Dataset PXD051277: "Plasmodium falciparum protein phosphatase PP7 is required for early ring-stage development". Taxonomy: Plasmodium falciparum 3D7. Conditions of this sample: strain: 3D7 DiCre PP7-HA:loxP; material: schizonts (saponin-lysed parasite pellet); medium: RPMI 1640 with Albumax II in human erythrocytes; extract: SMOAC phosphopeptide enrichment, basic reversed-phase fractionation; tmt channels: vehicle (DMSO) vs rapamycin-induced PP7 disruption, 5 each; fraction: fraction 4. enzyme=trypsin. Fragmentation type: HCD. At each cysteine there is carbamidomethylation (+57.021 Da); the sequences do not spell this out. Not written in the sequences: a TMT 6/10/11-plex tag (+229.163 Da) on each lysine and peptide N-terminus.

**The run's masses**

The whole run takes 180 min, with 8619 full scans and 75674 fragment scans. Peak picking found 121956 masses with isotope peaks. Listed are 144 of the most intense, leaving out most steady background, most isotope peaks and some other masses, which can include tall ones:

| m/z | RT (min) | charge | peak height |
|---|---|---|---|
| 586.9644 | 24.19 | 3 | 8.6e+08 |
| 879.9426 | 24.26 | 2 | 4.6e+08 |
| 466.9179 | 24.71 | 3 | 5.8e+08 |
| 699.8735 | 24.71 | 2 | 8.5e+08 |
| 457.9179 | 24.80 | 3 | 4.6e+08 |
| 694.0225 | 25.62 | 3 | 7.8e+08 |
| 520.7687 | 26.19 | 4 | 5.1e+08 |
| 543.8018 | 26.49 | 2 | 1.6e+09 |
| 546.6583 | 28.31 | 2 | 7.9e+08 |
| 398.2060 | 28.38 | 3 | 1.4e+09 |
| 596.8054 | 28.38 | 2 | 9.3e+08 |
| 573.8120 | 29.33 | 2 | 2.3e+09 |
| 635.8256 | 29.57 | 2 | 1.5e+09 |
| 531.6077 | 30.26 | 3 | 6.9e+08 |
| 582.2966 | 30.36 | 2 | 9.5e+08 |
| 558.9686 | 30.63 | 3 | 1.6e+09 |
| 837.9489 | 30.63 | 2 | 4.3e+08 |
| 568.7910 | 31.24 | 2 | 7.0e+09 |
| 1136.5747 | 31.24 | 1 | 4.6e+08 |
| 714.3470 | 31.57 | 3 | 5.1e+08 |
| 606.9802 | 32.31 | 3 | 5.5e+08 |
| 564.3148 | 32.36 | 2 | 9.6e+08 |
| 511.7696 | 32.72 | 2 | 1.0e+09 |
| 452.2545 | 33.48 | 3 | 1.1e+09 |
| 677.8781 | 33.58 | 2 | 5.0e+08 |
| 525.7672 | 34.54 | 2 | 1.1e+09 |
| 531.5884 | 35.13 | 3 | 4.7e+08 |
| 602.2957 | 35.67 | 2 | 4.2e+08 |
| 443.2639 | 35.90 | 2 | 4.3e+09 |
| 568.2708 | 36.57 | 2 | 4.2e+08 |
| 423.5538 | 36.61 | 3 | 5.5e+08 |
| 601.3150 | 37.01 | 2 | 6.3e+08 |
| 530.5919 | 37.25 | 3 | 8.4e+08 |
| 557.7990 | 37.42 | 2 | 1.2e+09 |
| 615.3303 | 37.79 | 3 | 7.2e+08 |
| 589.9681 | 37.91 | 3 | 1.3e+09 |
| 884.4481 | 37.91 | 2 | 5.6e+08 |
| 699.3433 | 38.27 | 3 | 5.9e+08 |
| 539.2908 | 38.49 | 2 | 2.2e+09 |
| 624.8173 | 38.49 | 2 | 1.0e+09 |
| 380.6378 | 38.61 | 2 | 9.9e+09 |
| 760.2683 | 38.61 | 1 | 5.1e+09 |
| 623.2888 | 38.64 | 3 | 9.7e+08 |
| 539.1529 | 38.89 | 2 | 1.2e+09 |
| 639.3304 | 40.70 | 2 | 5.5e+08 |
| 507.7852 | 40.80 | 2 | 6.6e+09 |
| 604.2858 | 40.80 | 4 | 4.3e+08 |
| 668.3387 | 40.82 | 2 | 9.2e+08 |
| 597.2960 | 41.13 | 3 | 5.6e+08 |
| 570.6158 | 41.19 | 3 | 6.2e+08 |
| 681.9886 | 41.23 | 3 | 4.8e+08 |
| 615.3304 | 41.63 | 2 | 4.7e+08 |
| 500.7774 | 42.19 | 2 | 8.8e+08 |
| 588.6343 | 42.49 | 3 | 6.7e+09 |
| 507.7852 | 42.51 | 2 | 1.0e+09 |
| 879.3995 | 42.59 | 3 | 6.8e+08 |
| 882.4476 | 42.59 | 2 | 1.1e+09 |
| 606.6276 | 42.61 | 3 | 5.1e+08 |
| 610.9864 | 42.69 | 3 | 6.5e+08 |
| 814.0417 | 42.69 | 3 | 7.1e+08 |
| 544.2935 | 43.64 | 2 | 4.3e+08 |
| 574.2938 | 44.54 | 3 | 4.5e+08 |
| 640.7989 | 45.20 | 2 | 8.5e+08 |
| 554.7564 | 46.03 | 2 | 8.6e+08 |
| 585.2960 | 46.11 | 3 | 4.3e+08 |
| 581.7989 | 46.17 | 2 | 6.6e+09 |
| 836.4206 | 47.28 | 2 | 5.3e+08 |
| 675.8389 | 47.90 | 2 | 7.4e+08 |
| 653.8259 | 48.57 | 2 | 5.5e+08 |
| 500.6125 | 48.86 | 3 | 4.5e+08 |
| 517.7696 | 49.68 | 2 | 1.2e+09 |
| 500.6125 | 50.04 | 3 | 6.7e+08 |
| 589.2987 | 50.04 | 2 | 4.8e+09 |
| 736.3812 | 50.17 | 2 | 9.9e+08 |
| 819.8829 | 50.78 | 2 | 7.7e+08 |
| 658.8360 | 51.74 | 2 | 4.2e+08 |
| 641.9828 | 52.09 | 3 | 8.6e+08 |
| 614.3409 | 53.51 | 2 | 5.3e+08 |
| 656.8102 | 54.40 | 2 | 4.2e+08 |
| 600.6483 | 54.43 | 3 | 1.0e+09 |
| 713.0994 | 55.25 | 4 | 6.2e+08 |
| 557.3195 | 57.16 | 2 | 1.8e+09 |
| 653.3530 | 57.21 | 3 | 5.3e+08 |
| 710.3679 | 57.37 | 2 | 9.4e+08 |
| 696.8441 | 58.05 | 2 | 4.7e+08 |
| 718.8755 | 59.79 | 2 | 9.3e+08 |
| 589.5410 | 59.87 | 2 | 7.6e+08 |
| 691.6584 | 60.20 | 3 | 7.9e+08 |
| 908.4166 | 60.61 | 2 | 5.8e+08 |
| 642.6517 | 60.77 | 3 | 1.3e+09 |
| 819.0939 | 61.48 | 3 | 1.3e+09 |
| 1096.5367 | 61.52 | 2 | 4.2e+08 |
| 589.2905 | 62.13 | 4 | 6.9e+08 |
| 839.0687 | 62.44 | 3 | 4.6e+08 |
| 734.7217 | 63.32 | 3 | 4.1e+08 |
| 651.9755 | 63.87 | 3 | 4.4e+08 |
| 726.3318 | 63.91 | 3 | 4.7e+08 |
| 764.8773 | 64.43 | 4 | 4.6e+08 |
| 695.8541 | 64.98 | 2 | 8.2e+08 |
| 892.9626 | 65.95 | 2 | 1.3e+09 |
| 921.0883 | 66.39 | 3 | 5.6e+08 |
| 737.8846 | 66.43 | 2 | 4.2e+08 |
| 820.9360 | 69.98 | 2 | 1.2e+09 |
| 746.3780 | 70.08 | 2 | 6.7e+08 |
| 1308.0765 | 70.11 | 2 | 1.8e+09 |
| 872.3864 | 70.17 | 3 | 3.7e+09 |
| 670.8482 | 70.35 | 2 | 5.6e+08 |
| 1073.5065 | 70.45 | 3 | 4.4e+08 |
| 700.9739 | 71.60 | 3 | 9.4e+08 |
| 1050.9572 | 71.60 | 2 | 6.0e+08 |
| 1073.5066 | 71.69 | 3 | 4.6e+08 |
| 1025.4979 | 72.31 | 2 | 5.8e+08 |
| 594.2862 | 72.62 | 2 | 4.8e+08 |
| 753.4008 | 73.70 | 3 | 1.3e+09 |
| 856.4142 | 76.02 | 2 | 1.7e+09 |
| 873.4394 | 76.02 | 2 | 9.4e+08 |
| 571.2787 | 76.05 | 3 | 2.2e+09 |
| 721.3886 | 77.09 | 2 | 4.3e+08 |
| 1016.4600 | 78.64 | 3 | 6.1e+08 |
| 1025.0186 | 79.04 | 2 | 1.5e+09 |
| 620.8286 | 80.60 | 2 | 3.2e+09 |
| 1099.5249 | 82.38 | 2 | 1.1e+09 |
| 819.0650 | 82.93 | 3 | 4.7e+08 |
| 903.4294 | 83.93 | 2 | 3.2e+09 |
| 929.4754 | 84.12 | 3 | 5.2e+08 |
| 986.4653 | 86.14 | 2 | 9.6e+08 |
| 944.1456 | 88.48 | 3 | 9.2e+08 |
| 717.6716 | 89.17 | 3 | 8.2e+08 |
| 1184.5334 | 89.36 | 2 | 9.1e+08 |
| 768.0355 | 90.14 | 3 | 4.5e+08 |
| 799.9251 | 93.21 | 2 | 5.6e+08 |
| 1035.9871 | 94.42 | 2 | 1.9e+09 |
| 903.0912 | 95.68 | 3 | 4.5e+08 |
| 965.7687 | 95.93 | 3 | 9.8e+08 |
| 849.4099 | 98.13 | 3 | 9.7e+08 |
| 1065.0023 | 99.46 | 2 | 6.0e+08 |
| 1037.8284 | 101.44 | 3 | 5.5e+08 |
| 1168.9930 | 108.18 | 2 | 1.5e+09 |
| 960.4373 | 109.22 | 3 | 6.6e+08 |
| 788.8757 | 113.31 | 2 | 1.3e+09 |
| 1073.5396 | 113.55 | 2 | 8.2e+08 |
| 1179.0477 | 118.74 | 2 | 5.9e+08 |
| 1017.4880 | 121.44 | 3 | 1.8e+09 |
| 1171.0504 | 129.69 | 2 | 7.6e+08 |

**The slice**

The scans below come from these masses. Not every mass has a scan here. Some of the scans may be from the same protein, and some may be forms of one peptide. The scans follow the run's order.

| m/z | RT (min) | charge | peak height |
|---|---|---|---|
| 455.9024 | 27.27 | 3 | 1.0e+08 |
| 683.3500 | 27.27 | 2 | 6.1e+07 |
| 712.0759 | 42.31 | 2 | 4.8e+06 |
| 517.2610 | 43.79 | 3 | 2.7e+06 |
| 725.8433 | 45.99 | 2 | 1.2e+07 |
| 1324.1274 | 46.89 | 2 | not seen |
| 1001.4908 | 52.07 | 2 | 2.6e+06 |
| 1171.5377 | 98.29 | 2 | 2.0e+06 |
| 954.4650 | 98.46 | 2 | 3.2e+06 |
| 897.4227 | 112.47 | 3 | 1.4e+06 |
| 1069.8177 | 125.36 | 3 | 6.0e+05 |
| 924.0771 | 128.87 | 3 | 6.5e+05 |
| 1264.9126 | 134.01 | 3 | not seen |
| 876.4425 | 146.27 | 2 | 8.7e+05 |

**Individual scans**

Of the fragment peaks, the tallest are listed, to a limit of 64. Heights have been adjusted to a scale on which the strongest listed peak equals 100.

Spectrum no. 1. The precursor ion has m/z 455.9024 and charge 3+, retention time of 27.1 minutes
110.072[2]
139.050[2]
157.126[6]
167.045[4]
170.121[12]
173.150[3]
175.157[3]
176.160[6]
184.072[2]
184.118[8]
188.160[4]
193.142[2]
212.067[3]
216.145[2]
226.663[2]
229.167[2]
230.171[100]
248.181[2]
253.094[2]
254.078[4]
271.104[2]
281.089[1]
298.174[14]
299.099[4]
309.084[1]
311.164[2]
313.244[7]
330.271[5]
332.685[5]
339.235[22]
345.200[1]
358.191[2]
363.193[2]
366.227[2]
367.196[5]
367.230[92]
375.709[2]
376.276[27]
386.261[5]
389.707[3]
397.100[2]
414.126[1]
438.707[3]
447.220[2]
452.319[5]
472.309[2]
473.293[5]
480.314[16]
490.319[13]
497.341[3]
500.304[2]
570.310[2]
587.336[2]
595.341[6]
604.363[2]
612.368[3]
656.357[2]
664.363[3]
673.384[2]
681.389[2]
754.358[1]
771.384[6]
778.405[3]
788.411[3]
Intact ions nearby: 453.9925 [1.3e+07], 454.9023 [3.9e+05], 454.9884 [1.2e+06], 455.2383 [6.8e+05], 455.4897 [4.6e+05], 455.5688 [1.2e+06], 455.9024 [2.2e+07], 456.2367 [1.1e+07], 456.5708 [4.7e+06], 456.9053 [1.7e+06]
Peak labels:
ion	m/z
whole tag	230.171
b1	367.230
y1	376.276
a1	339.235
b2	480.314
b3²⁺	298.174
y2	490.319
b1²⁺	184.118
b3	595.341
b4-H3PO4²⁺	332.685
y2-NH3	473.293
a2	452.319
b5-H3PO4	778.405
b5-H3PO4²⁺	389.707
b4-H3PO4	664.363
y5-H3PO4	788.411
y4-H3PO4	673.384
imm. H	110.072
y2-H2O	472.309
y3	604.363
y3-NH3	587.336
First choice: HIDS[Phospho]NNK (confidence 99%)
Source protein: Guanylate cyclase alpha (GCalpha, Q8IHY1)

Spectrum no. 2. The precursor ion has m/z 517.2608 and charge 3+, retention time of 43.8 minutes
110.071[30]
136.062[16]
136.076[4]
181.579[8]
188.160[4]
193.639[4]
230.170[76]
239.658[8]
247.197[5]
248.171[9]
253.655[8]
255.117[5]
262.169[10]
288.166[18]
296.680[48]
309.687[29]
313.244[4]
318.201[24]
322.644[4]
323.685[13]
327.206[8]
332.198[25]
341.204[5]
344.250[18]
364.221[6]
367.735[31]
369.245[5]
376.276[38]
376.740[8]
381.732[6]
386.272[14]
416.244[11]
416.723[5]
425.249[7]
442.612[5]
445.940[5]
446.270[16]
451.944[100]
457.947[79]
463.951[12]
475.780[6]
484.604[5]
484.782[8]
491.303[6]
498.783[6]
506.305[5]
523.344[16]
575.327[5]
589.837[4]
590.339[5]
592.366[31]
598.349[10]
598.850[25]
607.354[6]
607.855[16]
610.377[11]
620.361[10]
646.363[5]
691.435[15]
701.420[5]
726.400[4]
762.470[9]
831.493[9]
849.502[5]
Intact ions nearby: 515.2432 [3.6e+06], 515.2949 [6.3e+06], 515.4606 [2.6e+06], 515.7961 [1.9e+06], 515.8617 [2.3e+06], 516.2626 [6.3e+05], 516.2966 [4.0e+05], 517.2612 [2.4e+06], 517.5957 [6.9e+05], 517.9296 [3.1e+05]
Peak labels:
ion	m/z
whole tag	230.170
b3-H3PO4²⁺	296.680
y1	376.276
y3-H3PO4	592.366
imm. H	110.071
b4-H3PO4²⁺	332.198
y2	523.344
y4-H3PO4	691.435
b1	386.272
b2²⁺	262.169
b2-NH3²⁺	253.655
b5-H3PO4²⁺	381.732
parent-H3PO4³⁺	484.604
b2-NH3	506.305
b1²⁺	193.639
First choice: RHS[Phospho]AVS[Phospho]FK (confidence 99%)
Source protein: Guanylate cyclase alpha (GCalpha, Q8IHY1)

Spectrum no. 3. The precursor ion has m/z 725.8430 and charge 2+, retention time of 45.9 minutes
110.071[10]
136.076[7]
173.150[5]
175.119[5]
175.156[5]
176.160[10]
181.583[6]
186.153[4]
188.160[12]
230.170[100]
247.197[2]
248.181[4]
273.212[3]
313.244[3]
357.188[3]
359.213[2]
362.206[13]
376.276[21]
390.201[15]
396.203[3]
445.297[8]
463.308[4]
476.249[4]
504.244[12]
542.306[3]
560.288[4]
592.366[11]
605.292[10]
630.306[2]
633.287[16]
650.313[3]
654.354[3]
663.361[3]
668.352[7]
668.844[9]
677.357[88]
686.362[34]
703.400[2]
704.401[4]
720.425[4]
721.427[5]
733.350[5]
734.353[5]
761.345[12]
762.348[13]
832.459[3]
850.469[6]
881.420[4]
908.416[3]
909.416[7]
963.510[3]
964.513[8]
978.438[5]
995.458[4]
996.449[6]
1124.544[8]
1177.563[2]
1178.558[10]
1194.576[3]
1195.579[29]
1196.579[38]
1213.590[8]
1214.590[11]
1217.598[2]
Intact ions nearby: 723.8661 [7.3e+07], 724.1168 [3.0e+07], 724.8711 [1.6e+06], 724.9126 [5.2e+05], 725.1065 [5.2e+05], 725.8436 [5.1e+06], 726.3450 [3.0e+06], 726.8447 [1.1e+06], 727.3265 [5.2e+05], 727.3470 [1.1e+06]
Peak labels:
ion	m/z
whole tag	230.170
y1	376.276
b3	633.287
b1	390.201
a1	362.206
b4	761.345
b2	504.244
y3-H3PO4	592.366
a3	605.292
y2-H3PO4	445.297
a4	733.350
a2	476.249
y4-H3PO4	720.425
b5	908.416
y6-H3PO4	963.510
First choice: CNEQFS[Phospho]K (confidence 99%)
Source protein: Guanylate cyclase alpha (GCalpha, Q8IHY1)

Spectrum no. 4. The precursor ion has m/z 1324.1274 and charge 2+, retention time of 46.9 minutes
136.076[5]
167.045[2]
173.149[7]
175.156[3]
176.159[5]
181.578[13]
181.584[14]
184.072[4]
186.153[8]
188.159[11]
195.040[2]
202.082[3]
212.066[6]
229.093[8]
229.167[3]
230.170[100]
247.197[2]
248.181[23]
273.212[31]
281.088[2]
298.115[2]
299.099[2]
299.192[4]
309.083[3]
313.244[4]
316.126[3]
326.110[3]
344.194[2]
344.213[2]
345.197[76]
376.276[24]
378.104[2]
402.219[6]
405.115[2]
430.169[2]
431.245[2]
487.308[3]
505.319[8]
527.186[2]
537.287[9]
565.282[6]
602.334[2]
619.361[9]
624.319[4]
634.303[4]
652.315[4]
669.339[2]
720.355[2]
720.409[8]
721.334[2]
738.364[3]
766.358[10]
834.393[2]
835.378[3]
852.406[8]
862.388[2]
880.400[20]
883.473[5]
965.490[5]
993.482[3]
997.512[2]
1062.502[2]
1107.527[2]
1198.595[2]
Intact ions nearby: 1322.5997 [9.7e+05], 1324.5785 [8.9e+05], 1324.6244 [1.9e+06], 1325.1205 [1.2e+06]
Peak labels:
ion	m/z
whole tag	230.170
b1	345.197
y1	376.276
b6	880.400
b5	766.358
y3	619.361
a3	537.287
y4	720.409
a6	852.406
internal-NN	229.093
y2	505.319
b3	565.282
b2	402.219
y5	883.473
a7	965.490
imm. Y	136.076
a4	624.319
b4	652.315
internal-SN-H2O	184.072
b4-H2O	634.303
b7	993.482
y2-H2O	487.308
internal-SN	202.082
a5	738.364
internal-SNN	316.126
y3-NH3	602.334
y6	997.512
internal-SNN-H2O	298.115
y8	1198.595
b6-H2O	862.388
internal-NNNS	430.169
b8	1107.527
First choice: N[Deamidated]GYSNNINNNNSNNYTNEK (confidence 98%)
Source protein: Guanylate cyclase alpha (GCalpha, Q8IHY1)

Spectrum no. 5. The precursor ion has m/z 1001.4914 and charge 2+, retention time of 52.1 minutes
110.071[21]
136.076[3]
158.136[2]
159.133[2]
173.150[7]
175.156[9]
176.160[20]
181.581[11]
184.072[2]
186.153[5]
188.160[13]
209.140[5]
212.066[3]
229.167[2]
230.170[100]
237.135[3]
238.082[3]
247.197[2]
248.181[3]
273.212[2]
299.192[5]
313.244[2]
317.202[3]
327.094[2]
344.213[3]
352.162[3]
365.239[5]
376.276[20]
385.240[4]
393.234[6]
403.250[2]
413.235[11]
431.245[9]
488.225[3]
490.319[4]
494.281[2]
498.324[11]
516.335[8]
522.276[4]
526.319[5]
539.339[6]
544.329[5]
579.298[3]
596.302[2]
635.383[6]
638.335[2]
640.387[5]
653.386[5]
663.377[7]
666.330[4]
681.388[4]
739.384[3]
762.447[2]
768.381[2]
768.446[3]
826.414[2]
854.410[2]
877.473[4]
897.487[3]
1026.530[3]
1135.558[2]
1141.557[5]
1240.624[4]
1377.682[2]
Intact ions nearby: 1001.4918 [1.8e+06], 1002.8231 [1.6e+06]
Peak labels:
ion	m/z
whole tag	230.170
imm. H	110.071
y1	376.276
b2-H3PO4	413.235
b4-H3PO4	663.377
y2	539.339
y7	1141.557
b3-H3PO4	526.319
y3	640.387
b6-H3PO4	877.473
y8	1240.624
b6²⁺	488.225
internal-HVD	352.162
imm. Y	136.076
y6	1026.530
y5	897.487
y4	768.446
y9	1377.682
a3	596.302
b8-H3PO4	1135.558
b5-H3PO4	762.447
First choice: S[Phospho]NIHVDEEQTYK isolated at M+1 (confidence 99%)
Source protein: Guanylate cyclase alpha (GCalpha, Q8IHY1)

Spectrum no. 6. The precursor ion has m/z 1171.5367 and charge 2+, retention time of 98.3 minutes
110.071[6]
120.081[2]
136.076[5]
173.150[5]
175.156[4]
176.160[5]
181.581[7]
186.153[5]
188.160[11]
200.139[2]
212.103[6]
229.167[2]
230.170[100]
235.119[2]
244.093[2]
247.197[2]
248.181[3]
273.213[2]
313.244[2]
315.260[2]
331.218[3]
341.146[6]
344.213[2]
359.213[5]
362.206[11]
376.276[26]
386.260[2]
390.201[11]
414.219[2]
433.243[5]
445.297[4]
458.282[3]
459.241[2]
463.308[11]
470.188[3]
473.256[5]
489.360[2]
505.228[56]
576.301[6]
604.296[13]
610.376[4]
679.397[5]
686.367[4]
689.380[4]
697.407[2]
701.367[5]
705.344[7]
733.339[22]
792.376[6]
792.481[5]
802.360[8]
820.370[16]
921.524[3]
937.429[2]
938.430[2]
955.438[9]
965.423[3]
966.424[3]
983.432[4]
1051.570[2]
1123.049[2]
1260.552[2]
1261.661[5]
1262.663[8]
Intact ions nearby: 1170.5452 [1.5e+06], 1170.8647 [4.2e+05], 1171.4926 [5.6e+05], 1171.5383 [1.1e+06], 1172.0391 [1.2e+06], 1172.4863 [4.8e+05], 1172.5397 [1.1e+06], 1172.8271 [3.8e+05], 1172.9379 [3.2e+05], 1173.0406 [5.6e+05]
Peak labels:
ion	m/z
whole tag	230.170
b2	505.228
y1	376.276
b4	733.339
b5	820.370
b3	604.296
y2	463.308
b1	390.201
a1	362.206
a6	955.438
b5-H2O	802.360
a4	705.344
a3	576.301
internal-PNE	341.146
a5	792.376
internal-PN	212.103
imm. Y	136.076
y9-H3PO4	1261.661
y5-H3PO4	792.481
y4-H3PO4	679.397
b6	983.432
y3	610.376
y2-H2O	445.297
b6-H2O+i	966.424
b6-H2O	965.423
internal-PNEE	470.188
y6-H3PO4	921.524
internal-NE	244.093
imm. F	120.081
First choice: CDVESYPNEELS[Phospho]FSK (confidence 99%)
Source protein: Guanylate cyclase alpha (GCalpha, Q8IHY1)

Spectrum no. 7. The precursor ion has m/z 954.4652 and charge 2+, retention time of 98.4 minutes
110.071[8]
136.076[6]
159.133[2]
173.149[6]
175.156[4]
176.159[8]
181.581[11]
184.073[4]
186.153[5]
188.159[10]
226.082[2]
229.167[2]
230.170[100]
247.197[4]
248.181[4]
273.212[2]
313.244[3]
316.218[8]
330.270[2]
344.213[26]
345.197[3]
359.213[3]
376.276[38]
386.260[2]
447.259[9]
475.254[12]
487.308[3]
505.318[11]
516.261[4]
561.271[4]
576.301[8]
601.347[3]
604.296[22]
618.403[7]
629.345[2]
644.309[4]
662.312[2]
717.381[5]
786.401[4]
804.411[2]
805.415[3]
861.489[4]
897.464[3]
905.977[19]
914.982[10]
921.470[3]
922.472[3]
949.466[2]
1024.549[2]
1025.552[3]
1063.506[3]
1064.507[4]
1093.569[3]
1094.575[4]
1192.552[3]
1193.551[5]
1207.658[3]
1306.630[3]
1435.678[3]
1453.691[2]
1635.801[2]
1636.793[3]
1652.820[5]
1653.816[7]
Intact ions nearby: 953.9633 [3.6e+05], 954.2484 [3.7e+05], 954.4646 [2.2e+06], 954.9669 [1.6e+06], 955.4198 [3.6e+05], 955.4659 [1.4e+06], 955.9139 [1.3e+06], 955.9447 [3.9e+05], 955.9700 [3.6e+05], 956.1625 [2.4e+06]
Peak labels:
ion	m/z
whole tag	230.170
y1	376.276
b1	344.213
b3	604.296
b2	475.254
y2	505.318
a2	447.259
a3	576.301
a1	316.218
y3	618.403
imm. Y	136.076
b4	717.381
b5-H3PO4	786.401
y8-NH3²⁺	644.309
y5	861.489
b8-H3PO4	1192.552
b7-H3PO4	1063.506
y2-H2O	487.308
y7-H3PO4	1093.569
y6	1024.549
b6-H3PO4	949.466
First choice: NMELS[Phospho]YNELEK (confidence 99%)
Source protein: Guanylate cyclase alpha (GCalpha, Q8IHY1)

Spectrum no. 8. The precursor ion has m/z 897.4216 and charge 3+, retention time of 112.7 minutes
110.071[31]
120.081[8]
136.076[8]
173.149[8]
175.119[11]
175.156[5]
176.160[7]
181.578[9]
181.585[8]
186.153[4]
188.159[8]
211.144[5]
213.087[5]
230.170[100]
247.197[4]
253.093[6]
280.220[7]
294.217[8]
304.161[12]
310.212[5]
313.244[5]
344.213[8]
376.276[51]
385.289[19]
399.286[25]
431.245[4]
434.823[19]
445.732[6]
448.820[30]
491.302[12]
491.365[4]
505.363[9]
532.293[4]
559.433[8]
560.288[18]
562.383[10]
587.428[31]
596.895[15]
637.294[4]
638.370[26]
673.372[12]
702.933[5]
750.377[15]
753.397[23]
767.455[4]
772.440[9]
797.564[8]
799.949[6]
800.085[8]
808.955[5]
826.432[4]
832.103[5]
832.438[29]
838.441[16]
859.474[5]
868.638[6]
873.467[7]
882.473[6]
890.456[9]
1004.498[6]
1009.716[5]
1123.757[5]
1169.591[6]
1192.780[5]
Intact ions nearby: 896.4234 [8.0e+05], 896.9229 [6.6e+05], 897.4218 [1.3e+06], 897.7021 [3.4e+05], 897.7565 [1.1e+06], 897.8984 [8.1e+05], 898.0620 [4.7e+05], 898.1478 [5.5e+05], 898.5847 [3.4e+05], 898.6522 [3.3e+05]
Peak labels:
ion	m/z
whole tag	230.170
b3	560.288
y6	750.377
b4	673.372
y2	304.161
y1	175.119
b5	772.440
imm. F	120.081
b1	344.213
b6	859.474
y5	637.294
a3	532.293
b2	431.245
First choice: NSEIVSFAS[Phospho]GKS[Phospho]DIGFEER (confidence 70%); NSEIVS[Phospho]FAS[Phospho]GKSDIGFEER (confidence 10%); NSEIVS[Phospho]FASGKS[Phospho]DIGFEER (confidence 10%)
The peaks do not settle the modification site.
Source protein: Guanylate cyclase alpha (GCalpha, Q8IHY1)

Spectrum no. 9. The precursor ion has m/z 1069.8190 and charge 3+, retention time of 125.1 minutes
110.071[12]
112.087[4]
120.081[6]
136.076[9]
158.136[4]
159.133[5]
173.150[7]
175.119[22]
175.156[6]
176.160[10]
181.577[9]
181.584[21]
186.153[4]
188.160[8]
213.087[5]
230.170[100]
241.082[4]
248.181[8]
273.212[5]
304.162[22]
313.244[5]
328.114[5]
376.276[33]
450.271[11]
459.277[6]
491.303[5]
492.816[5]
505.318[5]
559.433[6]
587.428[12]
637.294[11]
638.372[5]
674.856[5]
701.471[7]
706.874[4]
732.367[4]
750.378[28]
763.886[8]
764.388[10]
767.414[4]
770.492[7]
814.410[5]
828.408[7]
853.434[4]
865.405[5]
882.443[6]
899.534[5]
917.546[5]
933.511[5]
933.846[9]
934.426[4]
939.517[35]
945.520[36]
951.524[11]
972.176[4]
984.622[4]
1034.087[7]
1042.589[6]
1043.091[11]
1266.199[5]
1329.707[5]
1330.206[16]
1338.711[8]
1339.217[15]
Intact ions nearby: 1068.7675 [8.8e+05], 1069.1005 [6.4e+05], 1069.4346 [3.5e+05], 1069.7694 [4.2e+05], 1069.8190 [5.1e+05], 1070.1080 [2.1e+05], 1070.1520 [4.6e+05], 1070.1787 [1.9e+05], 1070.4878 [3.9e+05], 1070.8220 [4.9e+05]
Peak labels:
ion	m/z
whole tag	230.170
y6	750.378
y2	304.162
y1	175.119
b1	587.428
y5	637.294
b4-H3PO4²⁺	450.271
b2	701.471
b3-H3PO4	770.492
a1	559.433
imm. F	120.081
y10-H3PO4²⁺	674.856
y7	865.405
b4-H3PO4	899.534
y6-H2O	732.367
y8-H3PO4	934.426
imm. R-NH3	112.087
First choice: KNS[Phospho]EIVS[Phospho]FAS[Phospho]GKS[Phospho]DIGFEER (confidence 80%)
Source protein: Guanylate cyclase alpha (GCalpha, Q8IHY1), if the peptide is right

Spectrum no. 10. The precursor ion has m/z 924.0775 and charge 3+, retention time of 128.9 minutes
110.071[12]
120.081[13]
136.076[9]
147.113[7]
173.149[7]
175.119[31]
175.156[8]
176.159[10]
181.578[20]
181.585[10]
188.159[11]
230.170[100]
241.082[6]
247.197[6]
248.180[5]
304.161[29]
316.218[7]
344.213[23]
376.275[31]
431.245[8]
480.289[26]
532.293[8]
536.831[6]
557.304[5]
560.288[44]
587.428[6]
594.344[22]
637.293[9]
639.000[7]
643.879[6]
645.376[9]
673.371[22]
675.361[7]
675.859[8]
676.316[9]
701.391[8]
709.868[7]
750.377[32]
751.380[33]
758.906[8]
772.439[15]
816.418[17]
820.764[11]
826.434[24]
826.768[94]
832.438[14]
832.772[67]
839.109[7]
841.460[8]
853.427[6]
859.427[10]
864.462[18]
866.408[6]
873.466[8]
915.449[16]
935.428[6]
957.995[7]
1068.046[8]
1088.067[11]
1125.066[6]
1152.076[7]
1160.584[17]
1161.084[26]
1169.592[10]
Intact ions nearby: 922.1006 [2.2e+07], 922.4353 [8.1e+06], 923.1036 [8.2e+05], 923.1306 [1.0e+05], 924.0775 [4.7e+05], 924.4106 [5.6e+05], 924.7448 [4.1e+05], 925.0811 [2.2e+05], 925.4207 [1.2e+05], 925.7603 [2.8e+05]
Peak labels:
ion	m/z
whole tag	230.170
b3	560.288
y6	750.377
y1	175.119
y2	304.161
b1	344.213
b4	673.371
b5	772.439
imm. F	120.081
a4	645.376
y5	637.293
a3	532.293
b2	431.245
b6-H3PO4	841.460
a1	316.218
First choice: NSEIVS[Phospho]FAS[Phospho]GKS[Phospho]DIGFEER (confidence 95%)
Source protein: Guanylate cyclase alpha (GCalpha, Q8IHY1)

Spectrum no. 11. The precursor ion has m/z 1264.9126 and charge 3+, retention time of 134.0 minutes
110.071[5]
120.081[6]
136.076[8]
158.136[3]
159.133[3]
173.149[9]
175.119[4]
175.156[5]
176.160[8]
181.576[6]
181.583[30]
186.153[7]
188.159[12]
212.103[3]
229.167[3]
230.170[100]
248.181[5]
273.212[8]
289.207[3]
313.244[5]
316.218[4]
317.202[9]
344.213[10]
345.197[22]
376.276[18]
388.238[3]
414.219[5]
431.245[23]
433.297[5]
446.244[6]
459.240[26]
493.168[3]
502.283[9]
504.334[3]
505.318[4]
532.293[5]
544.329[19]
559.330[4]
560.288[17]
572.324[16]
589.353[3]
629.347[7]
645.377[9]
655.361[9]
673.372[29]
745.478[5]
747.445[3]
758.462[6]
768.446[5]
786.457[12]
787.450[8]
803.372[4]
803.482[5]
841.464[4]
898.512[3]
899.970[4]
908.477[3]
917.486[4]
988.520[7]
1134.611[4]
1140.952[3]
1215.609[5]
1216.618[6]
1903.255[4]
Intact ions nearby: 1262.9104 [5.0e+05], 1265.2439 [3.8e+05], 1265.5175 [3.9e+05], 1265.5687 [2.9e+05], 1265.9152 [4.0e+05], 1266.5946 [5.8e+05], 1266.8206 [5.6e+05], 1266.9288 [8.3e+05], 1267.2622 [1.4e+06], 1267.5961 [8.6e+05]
Against scan 10, this peptide measures about 1022.51 Da heavier. Recurring here: scan 10's b1, b2, b3 and b4.
Peak labels:
ion	m/z
whole tag	230.170
b4	673.372
b2	431.245
y1	376.276
b3	560.288
b1	344.213
a4	645.377
b4-H2O	655.361
imm. F	120.081
a3	532.293
y6	745.478
b2-NH3	414.219
y2	433.297
b6-H3PO4	841.464
a1	316.218
y3	504.334
First choice: NSEIVS[Phospho]FAS[Phospho]GKS[Phospho]DIGFEERT[Phospho]DAGIAGK (confidence 85%)
Source protein: Guanylate cyclase alpha (GCalpha, Q8IHY1)

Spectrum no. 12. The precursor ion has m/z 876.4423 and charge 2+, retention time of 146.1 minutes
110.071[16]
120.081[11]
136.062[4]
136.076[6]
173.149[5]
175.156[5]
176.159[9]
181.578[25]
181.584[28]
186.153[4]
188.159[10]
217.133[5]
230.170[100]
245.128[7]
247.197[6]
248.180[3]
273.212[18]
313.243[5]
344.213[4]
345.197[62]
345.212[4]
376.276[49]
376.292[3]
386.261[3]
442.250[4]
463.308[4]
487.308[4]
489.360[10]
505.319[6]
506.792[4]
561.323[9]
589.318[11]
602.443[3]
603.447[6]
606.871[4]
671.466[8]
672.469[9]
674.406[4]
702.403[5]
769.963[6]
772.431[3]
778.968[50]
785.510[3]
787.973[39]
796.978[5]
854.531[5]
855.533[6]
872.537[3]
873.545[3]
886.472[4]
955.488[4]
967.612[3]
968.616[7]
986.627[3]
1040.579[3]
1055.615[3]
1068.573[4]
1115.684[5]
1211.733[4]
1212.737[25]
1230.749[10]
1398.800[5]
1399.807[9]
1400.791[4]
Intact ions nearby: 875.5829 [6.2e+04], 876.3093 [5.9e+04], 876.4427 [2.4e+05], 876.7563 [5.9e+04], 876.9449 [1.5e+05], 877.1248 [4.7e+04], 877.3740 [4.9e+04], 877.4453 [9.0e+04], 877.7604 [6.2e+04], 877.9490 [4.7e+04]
Peak labels:
ion	m/z
whole tag	230.170
b1	345.197
y1	376.276
b3	589.318
imm. F	120.081
y2	489.360
a3	561.323
y4-H3PO4	671.466
b4	702.403
a4	674.406
b2	442.250
y3	602.443
y5-H3PO4	785.510
First choice: DPFIS[Phospho]NS[Phospho]LLK (confidence 99%)
Source protein: Guanylate cyclase alpha (GCalpha, Q8IHY1)

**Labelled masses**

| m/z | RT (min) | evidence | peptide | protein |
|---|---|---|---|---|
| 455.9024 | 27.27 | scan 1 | HIDS[Phospho]NNK | GCalpha |
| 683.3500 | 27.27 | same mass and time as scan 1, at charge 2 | HIDS[Phospho]NNK | GCalpha |
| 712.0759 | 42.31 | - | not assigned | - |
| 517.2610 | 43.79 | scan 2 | RHS[Phospho]AVS[Phospho]FK | GCalpha |
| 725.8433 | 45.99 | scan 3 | CNEQFS[Phospho]K | GCalpha |
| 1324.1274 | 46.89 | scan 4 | N[Deamidated]GYSNNINNNNSNNYTNEK | GCalpha |
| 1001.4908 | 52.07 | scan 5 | S[Phospho]NIHVDEEQTYK isolated at M+1 | GCalpha |
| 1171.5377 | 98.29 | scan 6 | CDVESYPNEELS[Phospho]FSK | GCalpha |
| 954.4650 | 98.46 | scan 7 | NMELS[Phospho]YNELEK | GCalpha |
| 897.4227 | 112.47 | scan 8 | NSEIVSFAS[Phospho]GKS[Phospho]DIGFEER (site uncertain) | GCalpha |
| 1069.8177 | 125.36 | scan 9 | KNS[Phospho]EIVS[Phospho]FAS[Phospho]GKS[Phospho]DIGFEER (uncertain) | GCalpha, if the peptide is right |
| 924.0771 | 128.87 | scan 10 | NSEIVS[Phospho]FAS[Phospho]GKS[Phospho]DIGFEER | GCalpha |
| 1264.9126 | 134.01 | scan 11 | NSEIVS[Phospho]FAS[Phospho]GKS[Phospho]DIGFEERT[Phospho]DAGIAGK | GCalpha |
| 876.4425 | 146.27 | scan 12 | DPFIS[Phospho]NS[Phospho]LLK | GCalpha |

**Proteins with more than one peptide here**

- Scans 1, 2, 3, 4, 5, 6, 7, 8, 10, 11 and 12: 10 peptides of Guanylate cyclase alpha (GCalpha, Q8IHY1). These scans cover residues 1431-1449, 1457-1464, 1482-1496, 1501-1538, 1544-1550, 2384-2400 and 2415-2426 of its 4226 residues. Scan 9 may belong here too.